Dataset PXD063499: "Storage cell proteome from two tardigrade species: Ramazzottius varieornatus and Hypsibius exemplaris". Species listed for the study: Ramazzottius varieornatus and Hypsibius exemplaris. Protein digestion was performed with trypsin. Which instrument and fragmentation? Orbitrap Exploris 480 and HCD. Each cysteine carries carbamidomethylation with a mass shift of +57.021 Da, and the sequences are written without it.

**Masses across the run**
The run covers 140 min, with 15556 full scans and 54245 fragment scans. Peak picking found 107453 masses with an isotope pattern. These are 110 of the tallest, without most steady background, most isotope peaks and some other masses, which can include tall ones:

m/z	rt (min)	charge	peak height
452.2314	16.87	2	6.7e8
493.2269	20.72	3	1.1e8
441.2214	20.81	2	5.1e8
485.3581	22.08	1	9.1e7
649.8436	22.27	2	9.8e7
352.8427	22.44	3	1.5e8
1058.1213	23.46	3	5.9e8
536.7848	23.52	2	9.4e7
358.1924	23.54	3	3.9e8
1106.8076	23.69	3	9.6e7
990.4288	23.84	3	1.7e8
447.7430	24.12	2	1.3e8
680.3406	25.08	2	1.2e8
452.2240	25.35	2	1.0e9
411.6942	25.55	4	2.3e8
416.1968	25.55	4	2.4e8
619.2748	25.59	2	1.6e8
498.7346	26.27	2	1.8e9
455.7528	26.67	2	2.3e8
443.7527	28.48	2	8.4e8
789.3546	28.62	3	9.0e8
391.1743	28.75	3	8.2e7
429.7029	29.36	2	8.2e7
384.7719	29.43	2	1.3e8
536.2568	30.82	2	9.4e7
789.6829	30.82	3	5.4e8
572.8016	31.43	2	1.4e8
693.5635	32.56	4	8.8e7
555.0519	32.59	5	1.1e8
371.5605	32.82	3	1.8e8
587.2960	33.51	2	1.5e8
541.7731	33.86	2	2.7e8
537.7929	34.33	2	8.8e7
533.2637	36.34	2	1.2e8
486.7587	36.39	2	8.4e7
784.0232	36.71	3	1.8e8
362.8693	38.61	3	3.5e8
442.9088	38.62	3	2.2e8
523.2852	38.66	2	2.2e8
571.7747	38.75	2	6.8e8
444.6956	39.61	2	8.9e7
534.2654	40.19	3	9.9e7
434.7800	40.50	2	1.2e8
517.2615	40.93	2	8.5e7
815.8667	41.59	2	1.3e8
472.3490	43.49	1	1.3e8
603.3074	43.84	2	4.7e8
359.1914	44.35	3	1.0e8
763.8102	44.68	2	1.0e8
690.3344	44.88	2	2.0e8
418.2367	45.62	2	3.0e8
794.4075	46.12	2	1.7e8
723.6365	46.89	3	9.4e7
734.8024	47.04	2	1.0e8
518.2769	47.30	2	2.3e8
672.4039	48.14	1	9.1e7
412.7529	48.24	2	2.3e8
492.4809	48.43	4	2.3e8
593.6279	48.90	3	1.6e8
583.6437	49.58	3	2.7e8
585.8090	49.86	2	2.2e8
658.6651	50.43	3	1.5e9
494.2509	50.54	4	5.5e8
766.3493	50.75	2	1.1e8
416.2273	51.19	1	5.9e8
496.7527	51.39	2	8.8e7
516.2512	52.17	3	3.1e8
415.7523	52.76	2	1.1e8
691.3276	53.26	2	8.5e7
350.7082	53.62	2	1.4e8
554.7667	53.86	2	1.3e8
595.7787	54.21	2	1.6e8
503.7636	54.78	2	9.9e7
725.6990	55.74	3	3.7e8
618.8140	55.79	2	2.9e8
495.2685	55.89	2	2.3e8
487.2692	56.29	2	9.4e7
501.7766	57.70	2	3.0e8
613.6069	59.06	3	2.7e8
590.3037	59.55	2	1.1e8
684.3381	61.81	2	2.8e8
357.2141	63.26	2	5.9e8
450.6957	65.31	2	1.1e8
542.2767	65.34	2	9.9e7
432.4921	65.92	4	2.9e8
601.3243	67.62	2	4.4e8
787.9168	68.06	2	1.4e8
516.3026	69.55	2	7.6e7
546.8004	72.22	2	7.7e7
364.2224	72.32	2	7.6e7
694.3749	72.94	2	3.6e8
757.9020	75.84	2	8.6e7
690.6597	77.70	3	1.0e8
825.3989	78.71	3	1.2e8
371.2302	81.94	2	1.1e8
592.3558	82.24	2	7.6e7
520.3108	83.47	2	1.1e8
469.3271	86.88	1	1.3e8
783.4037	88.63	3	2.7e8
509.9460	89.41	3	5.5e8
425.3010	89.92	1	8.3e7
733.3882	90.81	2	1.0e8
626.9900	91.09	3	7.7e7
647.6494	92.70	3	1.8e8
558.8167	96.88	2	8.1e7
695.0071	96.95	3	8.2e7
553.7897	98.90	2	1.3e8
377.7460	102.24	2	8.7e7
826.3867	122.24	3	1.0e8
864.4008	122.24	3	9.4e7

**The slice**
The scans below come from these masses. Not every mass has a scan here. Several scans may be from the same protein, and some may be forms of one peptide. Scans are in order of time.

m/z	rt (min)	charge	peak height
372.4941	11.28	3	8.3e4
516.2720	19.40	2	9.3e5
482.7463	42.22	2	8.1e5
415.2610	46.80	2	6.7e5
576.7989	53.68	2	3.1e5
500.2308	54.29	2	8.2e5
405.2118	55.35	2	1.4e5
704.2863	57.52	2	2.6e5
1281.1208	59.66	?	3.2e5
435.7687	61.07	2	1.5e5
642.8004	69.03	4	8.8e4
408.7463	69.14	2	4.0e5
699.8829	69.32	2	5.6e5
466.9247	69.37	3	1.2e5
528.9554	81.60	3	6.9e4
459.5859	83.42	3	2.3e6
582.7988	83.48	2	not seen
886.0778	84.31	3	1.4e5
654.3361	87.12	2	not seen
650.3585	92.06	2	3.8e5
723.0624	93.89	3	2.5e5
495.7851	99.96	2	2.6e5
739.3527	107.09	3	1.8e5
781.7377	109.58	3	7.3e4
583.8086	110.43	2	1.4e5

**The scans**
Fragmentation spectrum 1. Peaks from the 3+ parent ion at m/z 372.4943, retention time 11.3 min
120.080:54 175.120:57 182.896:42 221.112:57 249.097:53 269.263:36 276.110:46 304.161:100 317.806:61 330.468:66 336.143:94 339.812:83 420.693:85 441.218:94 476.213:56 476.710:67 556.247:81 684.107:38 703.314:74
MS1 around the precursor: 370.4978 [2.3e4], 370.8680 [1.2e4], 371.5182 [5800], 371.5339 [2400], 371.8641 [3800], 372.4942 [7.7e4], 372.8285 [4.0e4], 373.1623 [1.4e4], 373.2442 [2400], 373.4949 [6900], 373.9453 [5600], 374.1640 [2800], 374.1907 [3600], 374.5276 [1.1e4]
Peptide call: M(+15.99)QHFDHER - 0.99
Assignments: imm F (120.080) | y1 (175.120) | y3 2+ (221.112) | y2 (304.161) | y6 2+ (420.693) | y3 (441.218) | y7-NH3 2+ (476.213) | y7-NH3 2+ isotope (476.710) | y4 (556.247) | y5 (703.314)

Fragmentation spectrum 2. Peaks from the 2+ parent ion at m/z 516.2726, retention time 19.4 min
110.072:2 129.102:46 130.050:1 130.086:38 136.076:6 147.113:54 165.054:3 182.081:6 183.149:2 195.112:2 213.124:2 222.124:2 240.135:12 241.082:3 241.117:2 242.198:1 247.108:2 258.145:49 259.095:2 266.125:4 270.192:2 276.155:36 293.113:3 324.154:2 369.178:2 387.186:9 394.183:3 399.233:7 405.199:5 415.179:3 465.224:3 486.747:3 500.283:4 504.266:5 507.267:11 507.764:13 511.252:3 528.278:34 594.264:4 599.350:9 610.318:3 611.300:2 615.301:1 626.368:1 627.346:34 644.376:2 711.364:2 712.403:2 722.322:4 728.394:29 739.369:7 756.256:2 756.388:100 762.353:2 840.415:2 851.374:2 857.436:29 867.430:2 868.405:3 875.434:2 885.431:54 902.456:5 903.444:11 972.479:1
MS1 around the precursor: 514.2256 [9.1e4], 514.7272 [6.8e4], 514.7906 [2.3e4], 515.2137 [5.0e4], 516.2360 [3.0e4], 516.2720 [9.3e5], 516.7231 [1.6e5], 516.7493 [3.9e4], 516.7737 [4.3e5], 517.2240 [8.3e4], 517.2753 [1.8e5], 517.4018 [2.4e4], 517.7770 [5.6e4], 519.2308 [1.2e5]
Peptide call: RLEEVEEK - 0.99
Assignments: y1-H2O (129.102) | y1-NH3 (130.086) | y1 (147.113) | a2 (242.198) | y2-H2O (258.145) | b2 (270.192) | y2 (276.155) | y3-H2O (387.186) | b3 (399.233) | y3 (405.199) | a4 (500.283) | y4 (504.266) | prec-H2O 2+ (507.267) | prec-NH3 2+ (507.764) | b4-NH3 (511.252) | b4 (528.278) | a5 (599.350) | b5-NH3 (610.318) | y5-H2O (615.301) | b5 (627.346) | a6 (728.394) | b6-NH3 (739.369) | b6 (756.388) | y6 (762.353) | a7 (857.436) | b7-NH3 (868.405) | y7 (875.434) | b7 (885.431)

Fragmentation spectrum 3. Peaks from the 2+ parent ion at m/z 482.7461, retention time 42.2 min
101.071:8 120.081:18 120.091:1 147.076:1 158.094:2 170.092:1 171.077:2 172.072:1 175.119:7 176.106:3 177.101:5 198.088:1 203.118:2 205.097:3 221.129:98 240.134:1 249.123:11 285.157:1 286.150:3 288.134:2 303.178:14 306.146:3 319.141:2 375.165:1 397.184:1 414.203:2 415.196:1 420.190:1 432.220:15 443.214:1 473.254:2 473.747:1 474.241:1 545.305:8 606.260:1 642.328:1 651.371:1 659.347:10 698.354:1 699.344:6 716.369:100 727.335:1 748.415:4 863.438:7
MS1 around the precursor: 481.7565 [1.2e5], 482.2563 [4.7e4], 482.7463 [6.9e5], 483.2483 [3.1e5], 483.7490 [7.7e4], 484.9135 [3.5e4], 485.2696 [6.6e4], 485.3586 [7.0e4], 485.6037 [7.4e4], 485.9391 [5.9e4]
Peptide call: TFGNIEQR - 0.99
Assignments: imm Q (101.071) | imm F (120.081) | y1-NH3 (158.094) | internal GN (172.072) | y1 (175.119) | internal FG-CO (177.101) | internal FG (205.097) | a2 (221.129) | b2 (249.123) | internal GNI (285.157) | y2-NH3 (286.150) | b3-H2O (288.134) | y2 (303.178) | b3 (306.146) | internal FGN (319.141) | y3-NH3 (415.196) | b4 (420.190) | y3 (432.220) | y4 (545.305) | y5-NH3 (642.328) | y5 (659.347) | y6-H2O (698.354) | y6-NH3 (699.344) | y6 (716.369) | y7 (863.438)

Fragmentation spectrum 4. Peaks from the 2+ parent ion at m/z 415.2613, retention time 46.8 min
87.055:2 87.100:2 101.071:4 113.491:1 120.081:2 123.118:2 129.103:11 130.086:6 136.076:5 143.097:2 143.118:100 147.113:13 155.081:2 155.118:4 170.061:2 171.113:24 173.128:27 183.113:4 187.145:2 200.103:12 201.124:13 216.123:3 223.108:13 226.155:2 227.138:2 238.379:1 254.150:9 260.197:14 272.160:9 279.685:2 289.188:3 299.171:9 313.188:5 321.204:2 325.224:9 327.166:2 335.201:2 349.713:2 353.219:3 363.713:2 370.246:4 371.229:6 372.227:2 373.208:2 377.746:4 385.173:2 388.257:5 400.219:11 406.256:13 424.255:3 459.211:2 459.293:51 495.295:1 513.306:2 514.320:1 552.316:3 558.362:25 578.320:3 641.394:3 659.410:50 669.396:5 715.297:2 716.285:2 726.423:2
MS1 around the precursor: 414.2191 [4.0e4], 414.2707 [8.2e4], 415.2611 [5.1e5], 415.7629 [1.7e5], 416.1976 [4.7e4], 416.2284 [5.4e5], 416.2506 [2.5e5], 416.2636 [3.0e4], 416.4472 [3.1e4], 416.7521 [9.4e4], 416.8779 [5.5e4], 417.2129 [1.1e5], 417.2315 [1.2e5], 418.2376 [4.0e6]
Peptide call: GLTVAQIK - 0.99
Assignments: imm Q (101.071) | y1-H2O (129.103) | y1-NH3 (130.086) | a2 (143.118) | y1 (147.113) | b2 (171.113) | internal TV-CO (173.128) | internal TV-H2O (183.113) | internal AQ (200.103) | internal TV (201.124) | b3-H2O (254.150) | y2 (260.197) | b3 (272.160) | y5 2+ (279.685) | internal VAQ (299.171) | internal AQI (313.188) | y6-H2O 2+ (321.204) | b4-H2O (353.219) | y3-H2O (370.246) | b4 (371.229) | y7-H2O 2+ (377.746) | y3 (388.257) | internal TVAQ (400.219) | prec-H2O 2+ (406.256) | b5-H2O (424.255) | y4 (459.293) | b6-H2O (552.316) | y5 (558.362) | y6-H2O (641.394) | y6 (659.410)

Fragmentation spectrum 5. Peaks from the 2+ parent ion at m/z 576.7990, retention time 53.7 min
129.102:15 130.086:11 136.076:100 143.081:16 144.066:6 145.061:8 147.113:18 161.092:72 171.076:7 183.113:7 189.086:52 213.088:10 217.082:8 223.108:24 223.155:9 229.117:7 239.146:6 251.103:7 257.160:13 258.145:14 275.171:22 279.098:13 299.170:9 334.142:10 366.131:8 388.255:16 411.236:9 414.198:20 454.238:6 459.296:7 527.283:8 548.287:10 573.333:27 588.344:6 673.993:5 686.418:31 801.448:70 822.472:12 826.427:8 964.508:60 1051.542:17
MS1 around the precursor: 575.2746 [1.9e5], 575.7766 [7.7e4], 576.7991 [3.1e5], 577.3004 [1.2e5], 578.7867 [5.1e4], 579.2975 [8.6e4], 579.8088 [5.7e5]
Peptide call: TSYDINAIQK - 0.99
Assignments: y1-H2O (129.102) | y1-NH3 (130.086) | imm Y (136.076) | y1 (147.113) | a2 (161.092) | b2-H2O (171.076) | b2 (189.086) | internal SY-CO (223.108) | internal DI (229.117) | internal SY (251.103) | y2-H2O (257.160) | y2-NH3 (258.145) | y2 (275.171) | internal YD (279.098) | internal INA (299.170) | b3-H2O (334.142) | internal SYD (366.131) | y3 (388.255) | internal DINA (414.198) | y4 (459.296) | y5 (573.333) | y6 (686.418) | y7 (801.448) | y8 (964.508) | y9 (1051.542)

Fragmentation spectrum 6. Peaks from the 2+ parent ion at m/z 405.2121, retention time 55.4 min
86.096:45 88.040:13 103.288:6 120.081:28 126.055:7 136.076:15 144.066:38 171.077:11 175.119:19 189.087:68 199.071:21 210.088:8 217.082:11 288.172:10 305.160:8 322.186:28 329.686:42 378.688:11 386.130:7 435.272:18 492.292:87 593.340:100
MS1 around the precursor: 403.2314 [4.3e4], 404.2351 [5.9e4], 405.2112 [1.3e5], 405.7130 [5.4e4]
Peptide call: DTTGIFR - 0.90
Assignments: imm L/I (86.096) | a1 (88.040) | imm F (120.081) | y1 (175.119) | a2 (189.087) | b2-H2O (199.071) | b2 (217.082) | y5-H2O 2+ (288.172) | y2-NH3 (305.160) | y2 (322.186) | y3 (435.272) | y4 (492.292) | y5 (593.340)

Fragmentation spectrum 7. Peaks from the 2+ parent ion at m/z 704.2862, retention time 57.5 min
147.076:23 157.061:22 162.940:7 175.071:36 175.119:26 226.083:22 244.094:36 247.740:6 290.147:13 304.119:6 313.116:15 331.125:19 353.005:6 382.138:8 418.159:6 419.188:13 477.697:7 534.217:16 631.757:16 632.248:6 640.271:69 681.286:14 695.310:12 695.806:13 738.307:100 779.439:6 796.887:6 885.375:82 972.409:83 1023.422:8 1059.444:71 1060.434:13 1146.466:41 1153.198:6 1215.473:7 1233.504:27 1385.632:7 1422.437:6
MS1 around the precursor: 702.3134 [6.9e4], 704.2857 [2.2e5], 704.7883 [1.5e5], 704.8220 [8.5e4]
Peptide call: SSSSSSFGFDEDR - 0.99
Assignments: a2 (147.076) | b2-H2O (157.061) | b2 (175.071) | y1 (175.119) | b3-H2O (244.094) | y2 (290.147) | b4-H2O (331.125) | b5-H2O (418.159) | y3 (419.188) | y8-H2O 2+ (477.697) | y4 (534.217) | y5 (681.286) | y6 (738.307) | y7 (885.375) | y8 (972.409) | y9 (1059.444) | y10 (1146.466) | y11 (1233.504)

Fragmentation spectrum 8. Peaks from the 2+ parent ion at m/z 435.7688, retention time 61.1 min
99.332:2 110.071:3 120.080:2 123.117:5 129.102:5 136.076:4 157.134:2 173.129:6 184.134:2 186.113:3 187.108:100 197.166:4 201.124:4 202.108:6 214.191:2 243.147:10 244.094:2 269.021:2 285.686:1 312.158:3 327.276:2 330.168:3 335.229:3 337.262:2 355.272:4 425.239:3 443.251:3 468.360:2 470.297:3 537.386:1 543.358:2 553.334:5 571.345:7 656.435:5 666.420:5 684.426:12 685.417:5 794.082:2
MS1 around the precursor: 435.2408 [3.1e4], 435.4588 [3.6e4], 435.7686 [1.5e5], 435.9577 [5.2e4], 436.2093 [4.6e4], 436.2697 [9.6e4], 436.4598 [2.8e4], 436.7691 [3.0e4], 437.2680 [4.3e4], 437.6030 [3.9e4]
Peptide call: KLIDTIPA - 0.99
Assignments: y2 (187.108) | a2 (214.191) | internal IDT-H2O (312.158) | a3 (327.276) | internal IDT (330.168) | b3-H2O (337.262) | b3 (355.272) | internal LIDT (443.251) | b4 (470.297) | b5-H2O (553.334) | b5 (571.345) | a6 (656.435) | b6-H2O (666.420) | b6 (684.426)

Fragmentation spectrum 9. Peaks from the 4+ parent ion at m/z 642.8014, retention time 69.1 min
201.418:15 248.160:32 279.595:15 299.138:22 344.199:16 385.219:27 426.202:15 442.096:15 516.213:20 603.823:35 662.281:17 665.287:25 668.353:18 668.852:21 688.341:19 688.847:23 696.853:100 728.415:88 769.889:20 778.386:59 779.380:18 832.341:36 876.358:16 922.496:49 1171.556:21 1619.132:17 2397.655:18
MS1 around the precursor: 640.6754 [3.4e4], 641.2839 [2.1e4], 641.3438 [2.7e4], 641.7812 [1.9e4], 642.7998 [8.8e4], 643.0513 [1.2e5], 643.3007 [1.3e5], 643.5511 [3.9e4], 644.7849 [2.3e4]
Peptide call: VGDFNESTYYGEGNIGHPVFHTK - 0.90
Assignments: y2 (248.160) | internal PVF (344.199) | y3 (385.219) | b5-NH3 (516.213) | y11 2+ (603.823) | b6 (662.281) | y12 2+ (668.353) | y12 2+ isotope (668.852) | y13-NH3 2+ (688.341) | y13-NH3 2+ isotope (688.847) | y13 2+ (696.853) | y6 (728.415) | y14 2+ (778.386) | b8-H2O (832.341) | y8 (922.496)

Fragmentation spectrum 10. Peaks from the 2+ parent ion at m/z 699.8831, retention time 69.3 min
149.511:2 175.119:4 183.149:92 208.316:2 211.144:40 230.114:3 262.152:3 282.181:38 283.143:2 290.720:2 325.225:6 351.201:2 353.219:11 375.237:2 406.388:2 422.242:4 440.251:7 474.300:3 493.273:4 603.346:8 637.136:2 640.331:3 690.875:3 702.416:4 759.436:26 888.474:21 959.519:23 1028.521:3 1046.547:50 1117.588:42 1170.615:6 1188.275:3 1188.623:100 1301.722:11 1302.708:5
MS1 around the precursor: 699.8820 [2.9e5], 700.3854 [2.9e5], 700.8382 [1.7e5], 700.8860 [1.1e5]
Peptide call: PIAASAEGVEVLSR - 0.99
Assignments: y1 (175.119) | a2 (183.149) | b2 (211.144) | internal AAS (230.114) | y2 (262.152) | b3 (282.181) | a4 (325.225) | b4 (353.219) | y3 (375.237) | b5-H2O (422.242) | b5 (440.251) | y4 (474.300) | b6-H2O (493.273) | y5 (603.346) | b7 (640.331) | prec-H2O 2+ (690.875) | y6 (702.416) | y7 (759.436) | y8 (888.474) | y9 (959.519) | y10 (1046.547) | y11 (1117.588) | y12-H2O (1170.615) | y12 (1188.623) | y13 (1301.722)

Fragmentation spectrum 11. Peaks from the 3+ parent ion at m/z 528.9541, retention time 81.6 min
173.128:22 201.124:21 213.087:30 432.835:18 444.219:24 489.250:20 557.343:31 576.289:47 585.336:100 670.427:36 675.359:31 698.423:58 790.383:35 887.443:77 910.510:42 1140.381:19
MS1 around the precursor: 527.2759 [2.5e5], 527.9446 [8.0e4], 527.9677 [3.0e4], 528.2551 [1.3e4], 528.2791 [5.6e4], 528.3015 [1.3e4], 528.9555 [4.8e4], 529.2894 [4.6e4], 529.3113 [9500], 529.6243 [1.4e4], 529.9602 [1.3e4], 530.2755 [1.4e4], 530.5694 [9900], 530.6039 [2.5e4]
Peptide call: ERISVLPDVSWQR - 0.99
Assignments: internal IS-CO (173.128) | internal IS (201.124) | internal PD (213.087) | y7 2+ (444.219) | y3 (489.250) | a5 (557.343) | y4 (576.289) | b5 (585.336) | a6 (670.427) | y5 (675.359) | b6 (698.423) | y6 (790.383) | y7 (887.443) | b8 (910.510)

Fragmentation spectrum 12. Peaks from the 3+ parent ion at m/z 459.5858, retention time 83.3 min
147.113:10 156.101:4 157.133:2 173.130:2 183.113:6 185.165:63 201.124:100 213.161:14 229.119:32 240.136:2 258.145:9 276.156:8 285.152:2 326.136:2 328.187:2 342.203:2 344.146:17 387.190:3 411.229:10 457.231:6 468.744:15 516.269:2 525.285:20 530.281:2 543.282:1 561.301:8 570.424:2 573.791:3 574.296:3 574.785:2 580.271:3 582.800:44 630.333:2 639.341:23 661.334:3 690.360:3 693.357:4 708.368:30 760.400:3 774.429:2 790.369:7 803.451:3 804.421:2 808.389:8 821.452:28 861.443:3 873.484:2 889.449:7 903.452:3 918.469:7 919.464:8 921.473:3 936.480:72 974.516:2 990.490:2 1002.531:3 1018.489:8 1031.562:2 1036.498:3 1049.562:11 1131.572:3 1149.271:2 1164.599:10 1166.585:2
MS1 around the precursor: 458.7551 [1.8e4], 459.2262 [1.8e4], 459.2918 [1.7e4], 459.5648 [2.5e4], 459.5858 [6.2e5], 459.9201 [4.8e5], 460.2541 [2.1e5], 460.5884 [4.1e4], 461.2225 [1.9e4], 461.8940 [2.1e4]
Peptide call: VLDIDLFREEK - 0.99
Assignments: y1 (147.113) | a2 (185.165) | internal LD-CO (201.124) | b2 (213.161) | internal LD (229.119) | y2-H2O (258.145) | y2 (276.156) | b3 (328.187) | internal LDI (342.203) | internal DID (344.146) | y3-H2O (387.190) | y6 2+ (411.229) | internal LDID (457.231) | y7 2+ (468.744) | y8 2+ (525.285) | y4 (561.301) | y9-H2O 2+ (573.791) | y9-H2O 2+ isotope (574.296) | y9 2+ (582.800) | y10-H2O 2+ (630.333) | y10 2+ (639.341) | y5-H2O (690.360) | y5 (708.368) | y6-NH3 (804.421) | y6 (821.452) | y7-H2O (918.469) | y7-H2O isotope (919.464) | y7 (936.480) | y8-H2O (1031.562) | y8 (1049.562) | y9 (1164.599)

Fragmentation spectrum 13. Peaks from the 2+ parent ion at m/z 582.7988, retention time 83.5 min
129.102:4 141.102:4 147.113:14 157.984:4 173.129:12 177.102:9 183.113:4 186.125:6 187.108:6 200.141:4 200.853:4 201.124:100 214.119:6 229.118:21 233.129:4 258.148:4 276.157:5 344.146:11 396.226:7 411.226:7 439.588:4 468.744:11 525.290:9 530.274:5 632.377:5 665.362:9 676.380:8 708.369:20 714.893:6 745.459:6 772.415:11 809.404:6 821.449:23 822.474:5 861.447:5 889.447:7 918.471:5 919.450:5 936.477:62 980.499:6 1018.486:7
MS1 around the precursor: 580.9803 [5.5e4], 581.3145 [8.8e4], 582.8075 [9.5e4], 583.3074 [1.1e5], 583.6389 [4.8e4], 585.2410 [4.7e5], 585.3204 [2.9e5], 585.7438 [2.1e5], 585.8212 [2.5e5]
Against scan 12, this peptide measures about 212.15 Da lighter. Recurring here: that scan's y1, y2, y5, y6, y6 2+, y7, y7 2+ and y8 2+.
Peptide call: DIDLFREEK - 0.99
Assignments: y1-H2O (129.102) | y1 (147.113) | a2 (201.124) | b2 (229.118) | y2-H2O (258.148) | y2 (276.157) | b3 (344.146) | y6 2+ (411.226) | y7 2+ (468.744) | y8 2+ (525.290) | y5 (708.369) | y6 (821.449) | a7 (861.447) | b7 (889.447) | y7-H2O (918.471) | y7-NH3 (919.450) | y7 (936.477) | b8 (1018.486)

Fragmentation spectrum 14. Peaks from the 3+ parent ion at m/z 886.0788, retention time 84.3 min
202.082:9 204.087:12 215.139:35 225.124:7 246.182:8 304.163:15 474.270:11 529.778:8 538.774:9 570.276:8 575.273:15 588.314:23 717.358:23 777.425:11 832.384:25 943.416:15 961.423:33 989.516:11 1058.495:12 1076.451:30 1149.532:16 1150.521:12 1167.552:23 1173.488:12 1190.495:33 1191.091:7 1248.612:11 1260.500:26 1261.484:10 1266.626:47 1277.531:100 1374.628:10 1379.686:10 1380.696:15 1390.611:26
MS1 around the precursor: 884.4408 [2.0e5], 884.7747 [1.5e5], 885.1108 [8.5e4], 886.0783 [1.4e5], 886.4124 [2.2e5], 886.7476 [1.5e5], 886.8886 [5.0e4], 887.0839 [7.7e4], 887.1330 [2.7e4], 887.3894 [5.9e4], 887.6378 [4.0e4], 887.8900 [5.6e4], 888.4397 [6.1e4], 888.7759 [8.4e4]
Peptide call: EIGNLLHETCVISNDEDENGIER - 0.99
Assignments: internal SN (202.082) | a2 (215.139) | b2-H2O (225.124) | y2 (304.163) | y4 (474.270) | b10-H2O 2+ (575.273) | y5 (588.314) | y6 (717.358) | b7 (777.425) | y7 (832.384) | y8-H2O (943.416) | y8 (961.423) | b9-H2O (989.516) | y9 (1076.451) | b10-H2O (1149.532) | b10-NH3 (1150.521) | b10 (1167.552) | y10-NH3 (1173.488) | y10 (1190.495) | b11-H2O (1248.612) | y11-NH3 (1260.500) | b11 (1266.626) | y11 (1277.531) | b12 (1379.686) | b12 isotope (1380.696) | y12 (1390.611)

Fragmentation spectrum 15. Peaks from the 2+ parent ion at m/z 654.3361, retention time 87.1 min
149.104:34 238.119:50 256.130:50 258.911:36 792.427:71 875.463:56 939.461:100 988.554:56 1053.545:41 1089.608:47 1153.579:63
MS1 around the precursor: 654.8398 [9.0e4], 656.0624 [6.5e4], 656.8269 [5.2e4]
Peptide call: GPTLM(+15.99)EDFILR - 0.90
Assignments: b3-H2O (238.119) | b3 (256.130) | y6 (792.427) | y7-CH4SO (875.463) | y7 (939.461) | y9 (1153.579)

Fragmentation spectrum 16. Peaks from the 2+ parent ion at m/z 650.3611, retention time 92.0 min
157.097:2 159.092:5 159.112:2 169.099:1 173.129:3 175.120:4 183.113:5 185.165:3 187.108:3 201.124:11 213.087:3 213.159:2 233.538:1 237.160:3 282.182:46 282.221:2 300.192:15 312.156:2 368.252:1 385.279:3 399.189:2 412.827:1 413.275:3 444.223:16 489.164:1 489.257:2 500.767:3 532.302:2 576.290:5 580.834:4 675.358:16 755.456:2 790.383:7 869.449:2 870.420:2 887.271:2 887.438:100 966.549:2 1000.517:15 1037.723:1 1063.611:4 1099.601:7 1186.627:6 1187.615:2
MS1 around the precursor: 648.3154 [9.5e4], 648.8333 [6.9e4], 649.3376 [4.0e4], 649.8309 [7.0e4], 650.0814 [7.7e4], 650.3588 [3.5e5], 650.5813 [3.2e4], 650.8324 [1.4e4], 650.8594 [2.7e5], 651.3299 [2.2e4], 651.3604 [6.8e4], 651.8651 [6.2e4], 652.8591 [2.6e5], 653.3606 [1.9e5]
Compared with scan 11, this peptide measures about 285.13 Da lighter. Recurring here: scan 11's y3, y4, y5, y6, y7 and y7 2+.
Peptide call: ISVLPDVSWQR - 0.90
Assignments: imm W (159.092) | internal SV-CO (159.112) | internal SV-H2O (169.099) | a2 (173.129) | y1 (175.120) | b2-H2O (183.113) | internal VL-CO (185.165) | internal SV (187.108) | b2 (201.124) | internal PD (213.087) | internal VL (213.159) | b3-H2O (282.182) | b3 (300.192) | internal PDV (312.156) | a4 (385.279) | internal PDVS (399.189) | b4 (413.275) | y7 2+ (444.223) | y3 (489.257) | y8 2+ (500.767) | y4 (576.290) | y5 (675.358) | y6 (790.383) | y7-NH3 (870.420) | y7 (887.438) | y8 (1000.517) | y9 (1099.601) | y10 (1186.627)

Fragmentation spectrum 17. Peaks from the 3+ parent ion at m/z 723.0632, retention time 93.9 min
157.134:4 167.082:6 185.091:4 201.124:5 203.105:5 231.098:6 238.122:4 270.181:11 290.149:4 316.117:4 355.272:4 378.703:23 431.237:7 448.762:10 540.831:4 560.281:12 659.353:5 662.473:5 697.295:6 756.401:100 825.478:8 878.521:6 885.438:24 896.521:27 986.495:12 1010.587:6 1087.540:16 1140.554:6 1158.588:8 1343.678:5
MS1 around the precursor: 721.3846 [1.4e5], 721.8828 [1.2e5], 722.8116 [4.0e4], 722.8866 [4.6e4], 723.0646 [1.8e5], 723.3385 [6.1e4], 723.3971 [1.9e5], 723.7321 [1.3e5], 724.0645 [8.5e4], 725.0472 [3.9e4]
Peptide call: VGLIQNSIAIATTEPVEQQR - 0.99
Assignments: internal TT-H2O (185.091) | internal SI (201.124) | internal TT (203.105) | internal TE (231.098) | b3 (270.181) | y6 2+ (378.703) | y3 (431.237) | y4 (560.281) | y5 (659.353) | y6 (756.401) | b8 (825.478) | b9-H2O (878.521) | y7 (885.438) | b9 (896.521) | y8 (986.495) | y9 (1087.540) | y10-H2O (1140.554) | y10 (1158.588)

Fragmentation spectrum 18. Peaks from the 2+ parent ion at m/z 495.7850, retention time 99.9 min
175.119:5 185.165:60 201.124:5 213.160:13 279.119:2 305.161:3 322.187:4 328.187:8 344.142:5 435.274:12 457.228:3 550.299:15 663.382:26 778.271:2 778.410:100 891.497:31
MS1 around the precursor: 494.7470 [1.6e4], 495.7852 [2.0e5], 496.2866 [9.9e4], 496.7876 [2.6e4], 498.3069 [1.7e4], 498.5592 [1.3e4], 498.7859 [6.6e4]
Compared with scan 12, the neutral mass is about 386.18 Da lighter. Shared peaks include that scan's b2 and b3. Shifted by that mass: scan 12's y4 to 175.119 (y1 here), y5 to 322.187 (y2 here), y6 to 435.274 (y3 here), y7 to 550.299 (y4 here), y8 to 663.382 (y5 here).
Peptide call: VLDIDLFR - 0.98
Assignments: y1 (175.119) | a2 (185.165) | b2 (213.160) | y2-NH3 (305.161) | y2 (322.187) | b3 (328.187) | y3 (435.274) | internal LDID (457.228) | y4 (550.299) | y5 (663.382) | y6 (778.410) | y7 (891.497)

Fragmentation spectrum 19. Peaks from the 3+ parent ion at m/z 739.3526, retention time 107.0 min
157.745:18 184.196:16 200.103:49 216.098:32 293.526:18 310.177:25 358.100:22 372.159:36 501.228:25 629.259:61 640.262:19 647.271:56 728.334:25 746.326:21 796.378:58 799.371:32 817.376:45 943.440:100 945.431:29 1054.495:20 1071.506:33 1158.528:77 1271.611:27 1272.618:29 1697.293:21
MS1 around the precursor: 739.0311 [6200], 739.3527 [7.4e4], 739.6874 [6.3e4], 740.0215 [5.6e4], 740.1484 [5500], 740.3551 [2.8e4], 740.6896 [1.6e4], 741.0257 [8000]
Peptide call: EIM(+15.99)QEVAQLSQFDEELYK - 0.99
Assignments: internal AQ (200.103) | internal SQ (216.098) | y2 (310.177) | b3-H2O (372.159) | b5-H2O (629.259) | b5 (647.271) | b6-H2O (728.334) | b6 (746.326) | y6 (796.378) | b7-H2O (799.371) | b7 (817.376) | y7 (943.440) | b8 (945.431) | y8 (1071.506) | y9 (1158.528) | y10 (1271.611) | y10 isotope (1272.618)

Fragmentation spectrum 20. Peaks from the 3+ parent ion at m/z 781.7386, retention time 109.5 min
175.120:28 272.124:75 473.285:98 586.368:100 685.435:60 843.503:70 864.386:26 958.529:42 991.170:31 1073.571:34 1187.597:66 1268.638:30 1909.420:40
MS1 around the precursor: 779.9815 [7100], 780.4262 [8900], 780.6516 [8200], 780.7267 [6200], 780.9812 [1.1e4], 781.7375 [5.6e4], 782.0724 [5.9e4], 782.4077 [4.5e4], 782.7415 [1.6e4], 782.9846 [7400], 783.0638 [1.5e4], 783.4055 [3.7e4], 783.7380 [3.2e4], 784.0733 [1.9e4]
Peptide call: GDVIWNTATVVNDDGTVLGIQR - 0.90
Assignments: y1 (175.120) | b3 (272.124) | y4 (473.285) | y5 (586.368) | y6 (685.435) | y8 (843.503) | y9 (958.529) | y10 (1073.571) | y11 (1187.597)

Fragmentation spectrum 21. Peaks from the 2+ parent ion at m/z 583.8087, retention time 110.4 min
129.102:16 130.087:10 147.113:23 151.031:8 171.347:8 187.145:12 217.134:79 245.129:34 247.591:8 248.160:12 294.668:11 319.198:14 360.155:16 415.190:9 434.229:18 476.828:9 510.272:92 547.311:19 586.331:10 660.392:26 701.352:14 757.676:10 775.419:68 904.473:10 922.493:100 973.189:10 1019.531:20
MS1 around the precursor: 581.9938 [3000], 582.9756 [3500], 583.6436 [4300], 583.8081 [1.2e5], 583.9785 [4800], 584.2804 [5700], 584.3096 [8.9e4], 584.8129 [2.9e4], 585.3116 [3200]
Peptide call: FPFDLLDATK - 0.99
Assignments: y1-H2O (129.102) | y1-NH3 (130.087) | y1 (147.113) | a2 (217.134) | b2 (245.129) | y2 (248.160) | y3 (319.198) | internal PFD (360.155) | y4 (434.229) | y9 2+ (510.272) | y5 (547.311) | y6 (660.392) | internal PFDLLD (701.352) | y7 (775.419) | y8-H2O (904.473) | y8 (922.493) | y9 (1019.531)

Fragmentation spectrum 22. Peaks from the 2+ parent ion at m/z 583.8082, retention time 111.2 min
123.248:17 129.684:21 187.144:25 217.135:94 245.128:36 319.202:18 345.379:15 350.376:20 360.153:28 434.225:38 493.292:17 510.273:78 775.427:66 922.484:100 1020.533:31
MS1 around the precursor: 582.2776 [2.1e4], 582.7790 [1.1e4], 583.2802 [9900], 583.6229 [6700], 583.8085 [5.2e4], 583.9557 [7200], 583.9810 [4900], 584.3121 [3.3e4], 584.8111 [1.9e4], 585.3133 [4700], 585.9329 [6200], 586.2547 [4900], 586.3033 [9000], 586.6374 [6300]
The same precursor as scan 21. The peaks in common include scan 21's b2, y3, y4, y7, y8 and y9 2+.
Peptide call: FPFDLLDATK - 0.99
Assignments: a2 (217.135) | b2 (245.128) | y3 (319.202) | internal PFD (360.153) | y4 (434.225) | y9 2+ (510.273) | y7 (775.427) | y8 (922.484)

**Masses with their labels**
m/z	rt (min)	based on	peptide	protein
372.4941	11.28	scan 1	M(+15.99)QHFDHER	Catalase (A0A1D1VZX7)
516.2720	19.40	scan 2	RLEEVEEK	serine--tRNA ligase (A0A1D1WBH1)
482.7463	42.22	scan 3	TFGNIEQR	serine--tRNA ligase (A0A1D1WBH1)
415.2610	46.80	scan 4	GLTVAQIK	serine--tRNA ligase (A0A1D1WBH1)
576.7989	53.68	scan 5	TSYDINAIQK	Catalase (A0A1D1VZX7)
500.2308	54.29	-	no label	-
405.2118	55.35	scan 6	DTTGIFR	serine--tRNA ligase (A0A1D1WBH1)
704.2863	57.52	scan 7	SSSSSSFGFDEDR	Uncharacterized protein (A0A1D1VD79)
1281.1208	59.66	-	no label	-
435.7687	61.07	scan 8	KLIDTIPA	Catalase (A0A1D1VZX7)
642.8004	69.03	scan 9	VGDFNESTYYGEGNIGHPVFHTK	Beta-ureidopropionase (A0A1D1VWT6)
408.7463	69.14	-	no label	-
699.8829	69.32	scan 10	PIAASAEGVEVLSR	Catalase (A0A1D1VZX7)
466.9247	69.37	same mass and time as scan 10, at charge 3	PIAASAEGVEVLSR	Catalase (A0A1D1VZX7)
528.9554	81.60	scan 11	ERISVLPDVSWQR	Uncharacterized protein (A0A1D1VD79)
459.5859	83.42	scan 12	VLDIDLFREEK	serine--tRNA ligase (A0A1D1WBH1)
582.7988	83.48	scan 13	DIDLFREEK	serine--tRNA ligase (A0A1D1WBH1)
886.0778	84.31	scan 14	EIGNLLHETCVISNDEDENGIER	serine--tRNA ligase (A0A1D1WBH1)
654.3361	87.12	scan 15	GPTLM(+15.99)EDFILR	Catalase (A0A1D1VZX7)
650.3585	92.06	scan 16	ISVLPDVSWQR	Uncharacterized protein (A0A1D1VD79)
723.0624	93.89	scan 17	VGLIQNSIAIATTEPVEQQR	Beta-ureidopropionase (A0A1D1VWT6)
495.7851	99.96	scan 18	VLDIDLFR	serine--tRNA ligase (A0A1D1WBH1)
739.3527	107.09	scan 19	EIM(+15.99)QEVAQLSQFDEELYK	serine--tRNA ligase (A0A1D1WBH1)
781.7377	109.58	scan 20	GDVIWNTATVVNDDGTVLGIQR	Beta-ureidopropionase (A0A1D1VWT6)
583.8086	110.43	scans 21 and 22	FPFDLLDATK	Catalase (A0A1D1VZX7)

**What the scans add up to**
- Scans 1, 5, 8, 10, 15, 21 and 22: 6 peptides of Catalase (RvY_16840-1, A0A1D1VZX7). These scans cover residues 68-78, 81-88, 316-325, 426-435, 666-679 and 721-728 of its 728 residues.
- Scans 2, 3, 4, 6, 12, 13, 14, 18 and 19: 9 peptides of serine--tRNA ligase (RvY_18609-1, A0A1D1WBH1). These scans cover residues 2-12, 100-107, 123-130, 137-167, 234-251 and 313-319 of its 508 residues.
- Scans 7, 11 and 16: 3 peptides of Uncharacterized protein (RvY_10577-1, A0A1D1VD79). These scans cover residues 17-29 and 65-77 of its 324 residues.
- Scans 9, 17 and 20: 3 peptides of Beta-ureidopropionase (RvY_13874-1, A0A1D1VWT6). These scans cover residues 78-97, 178-199 and 206-228 of its 422 residues.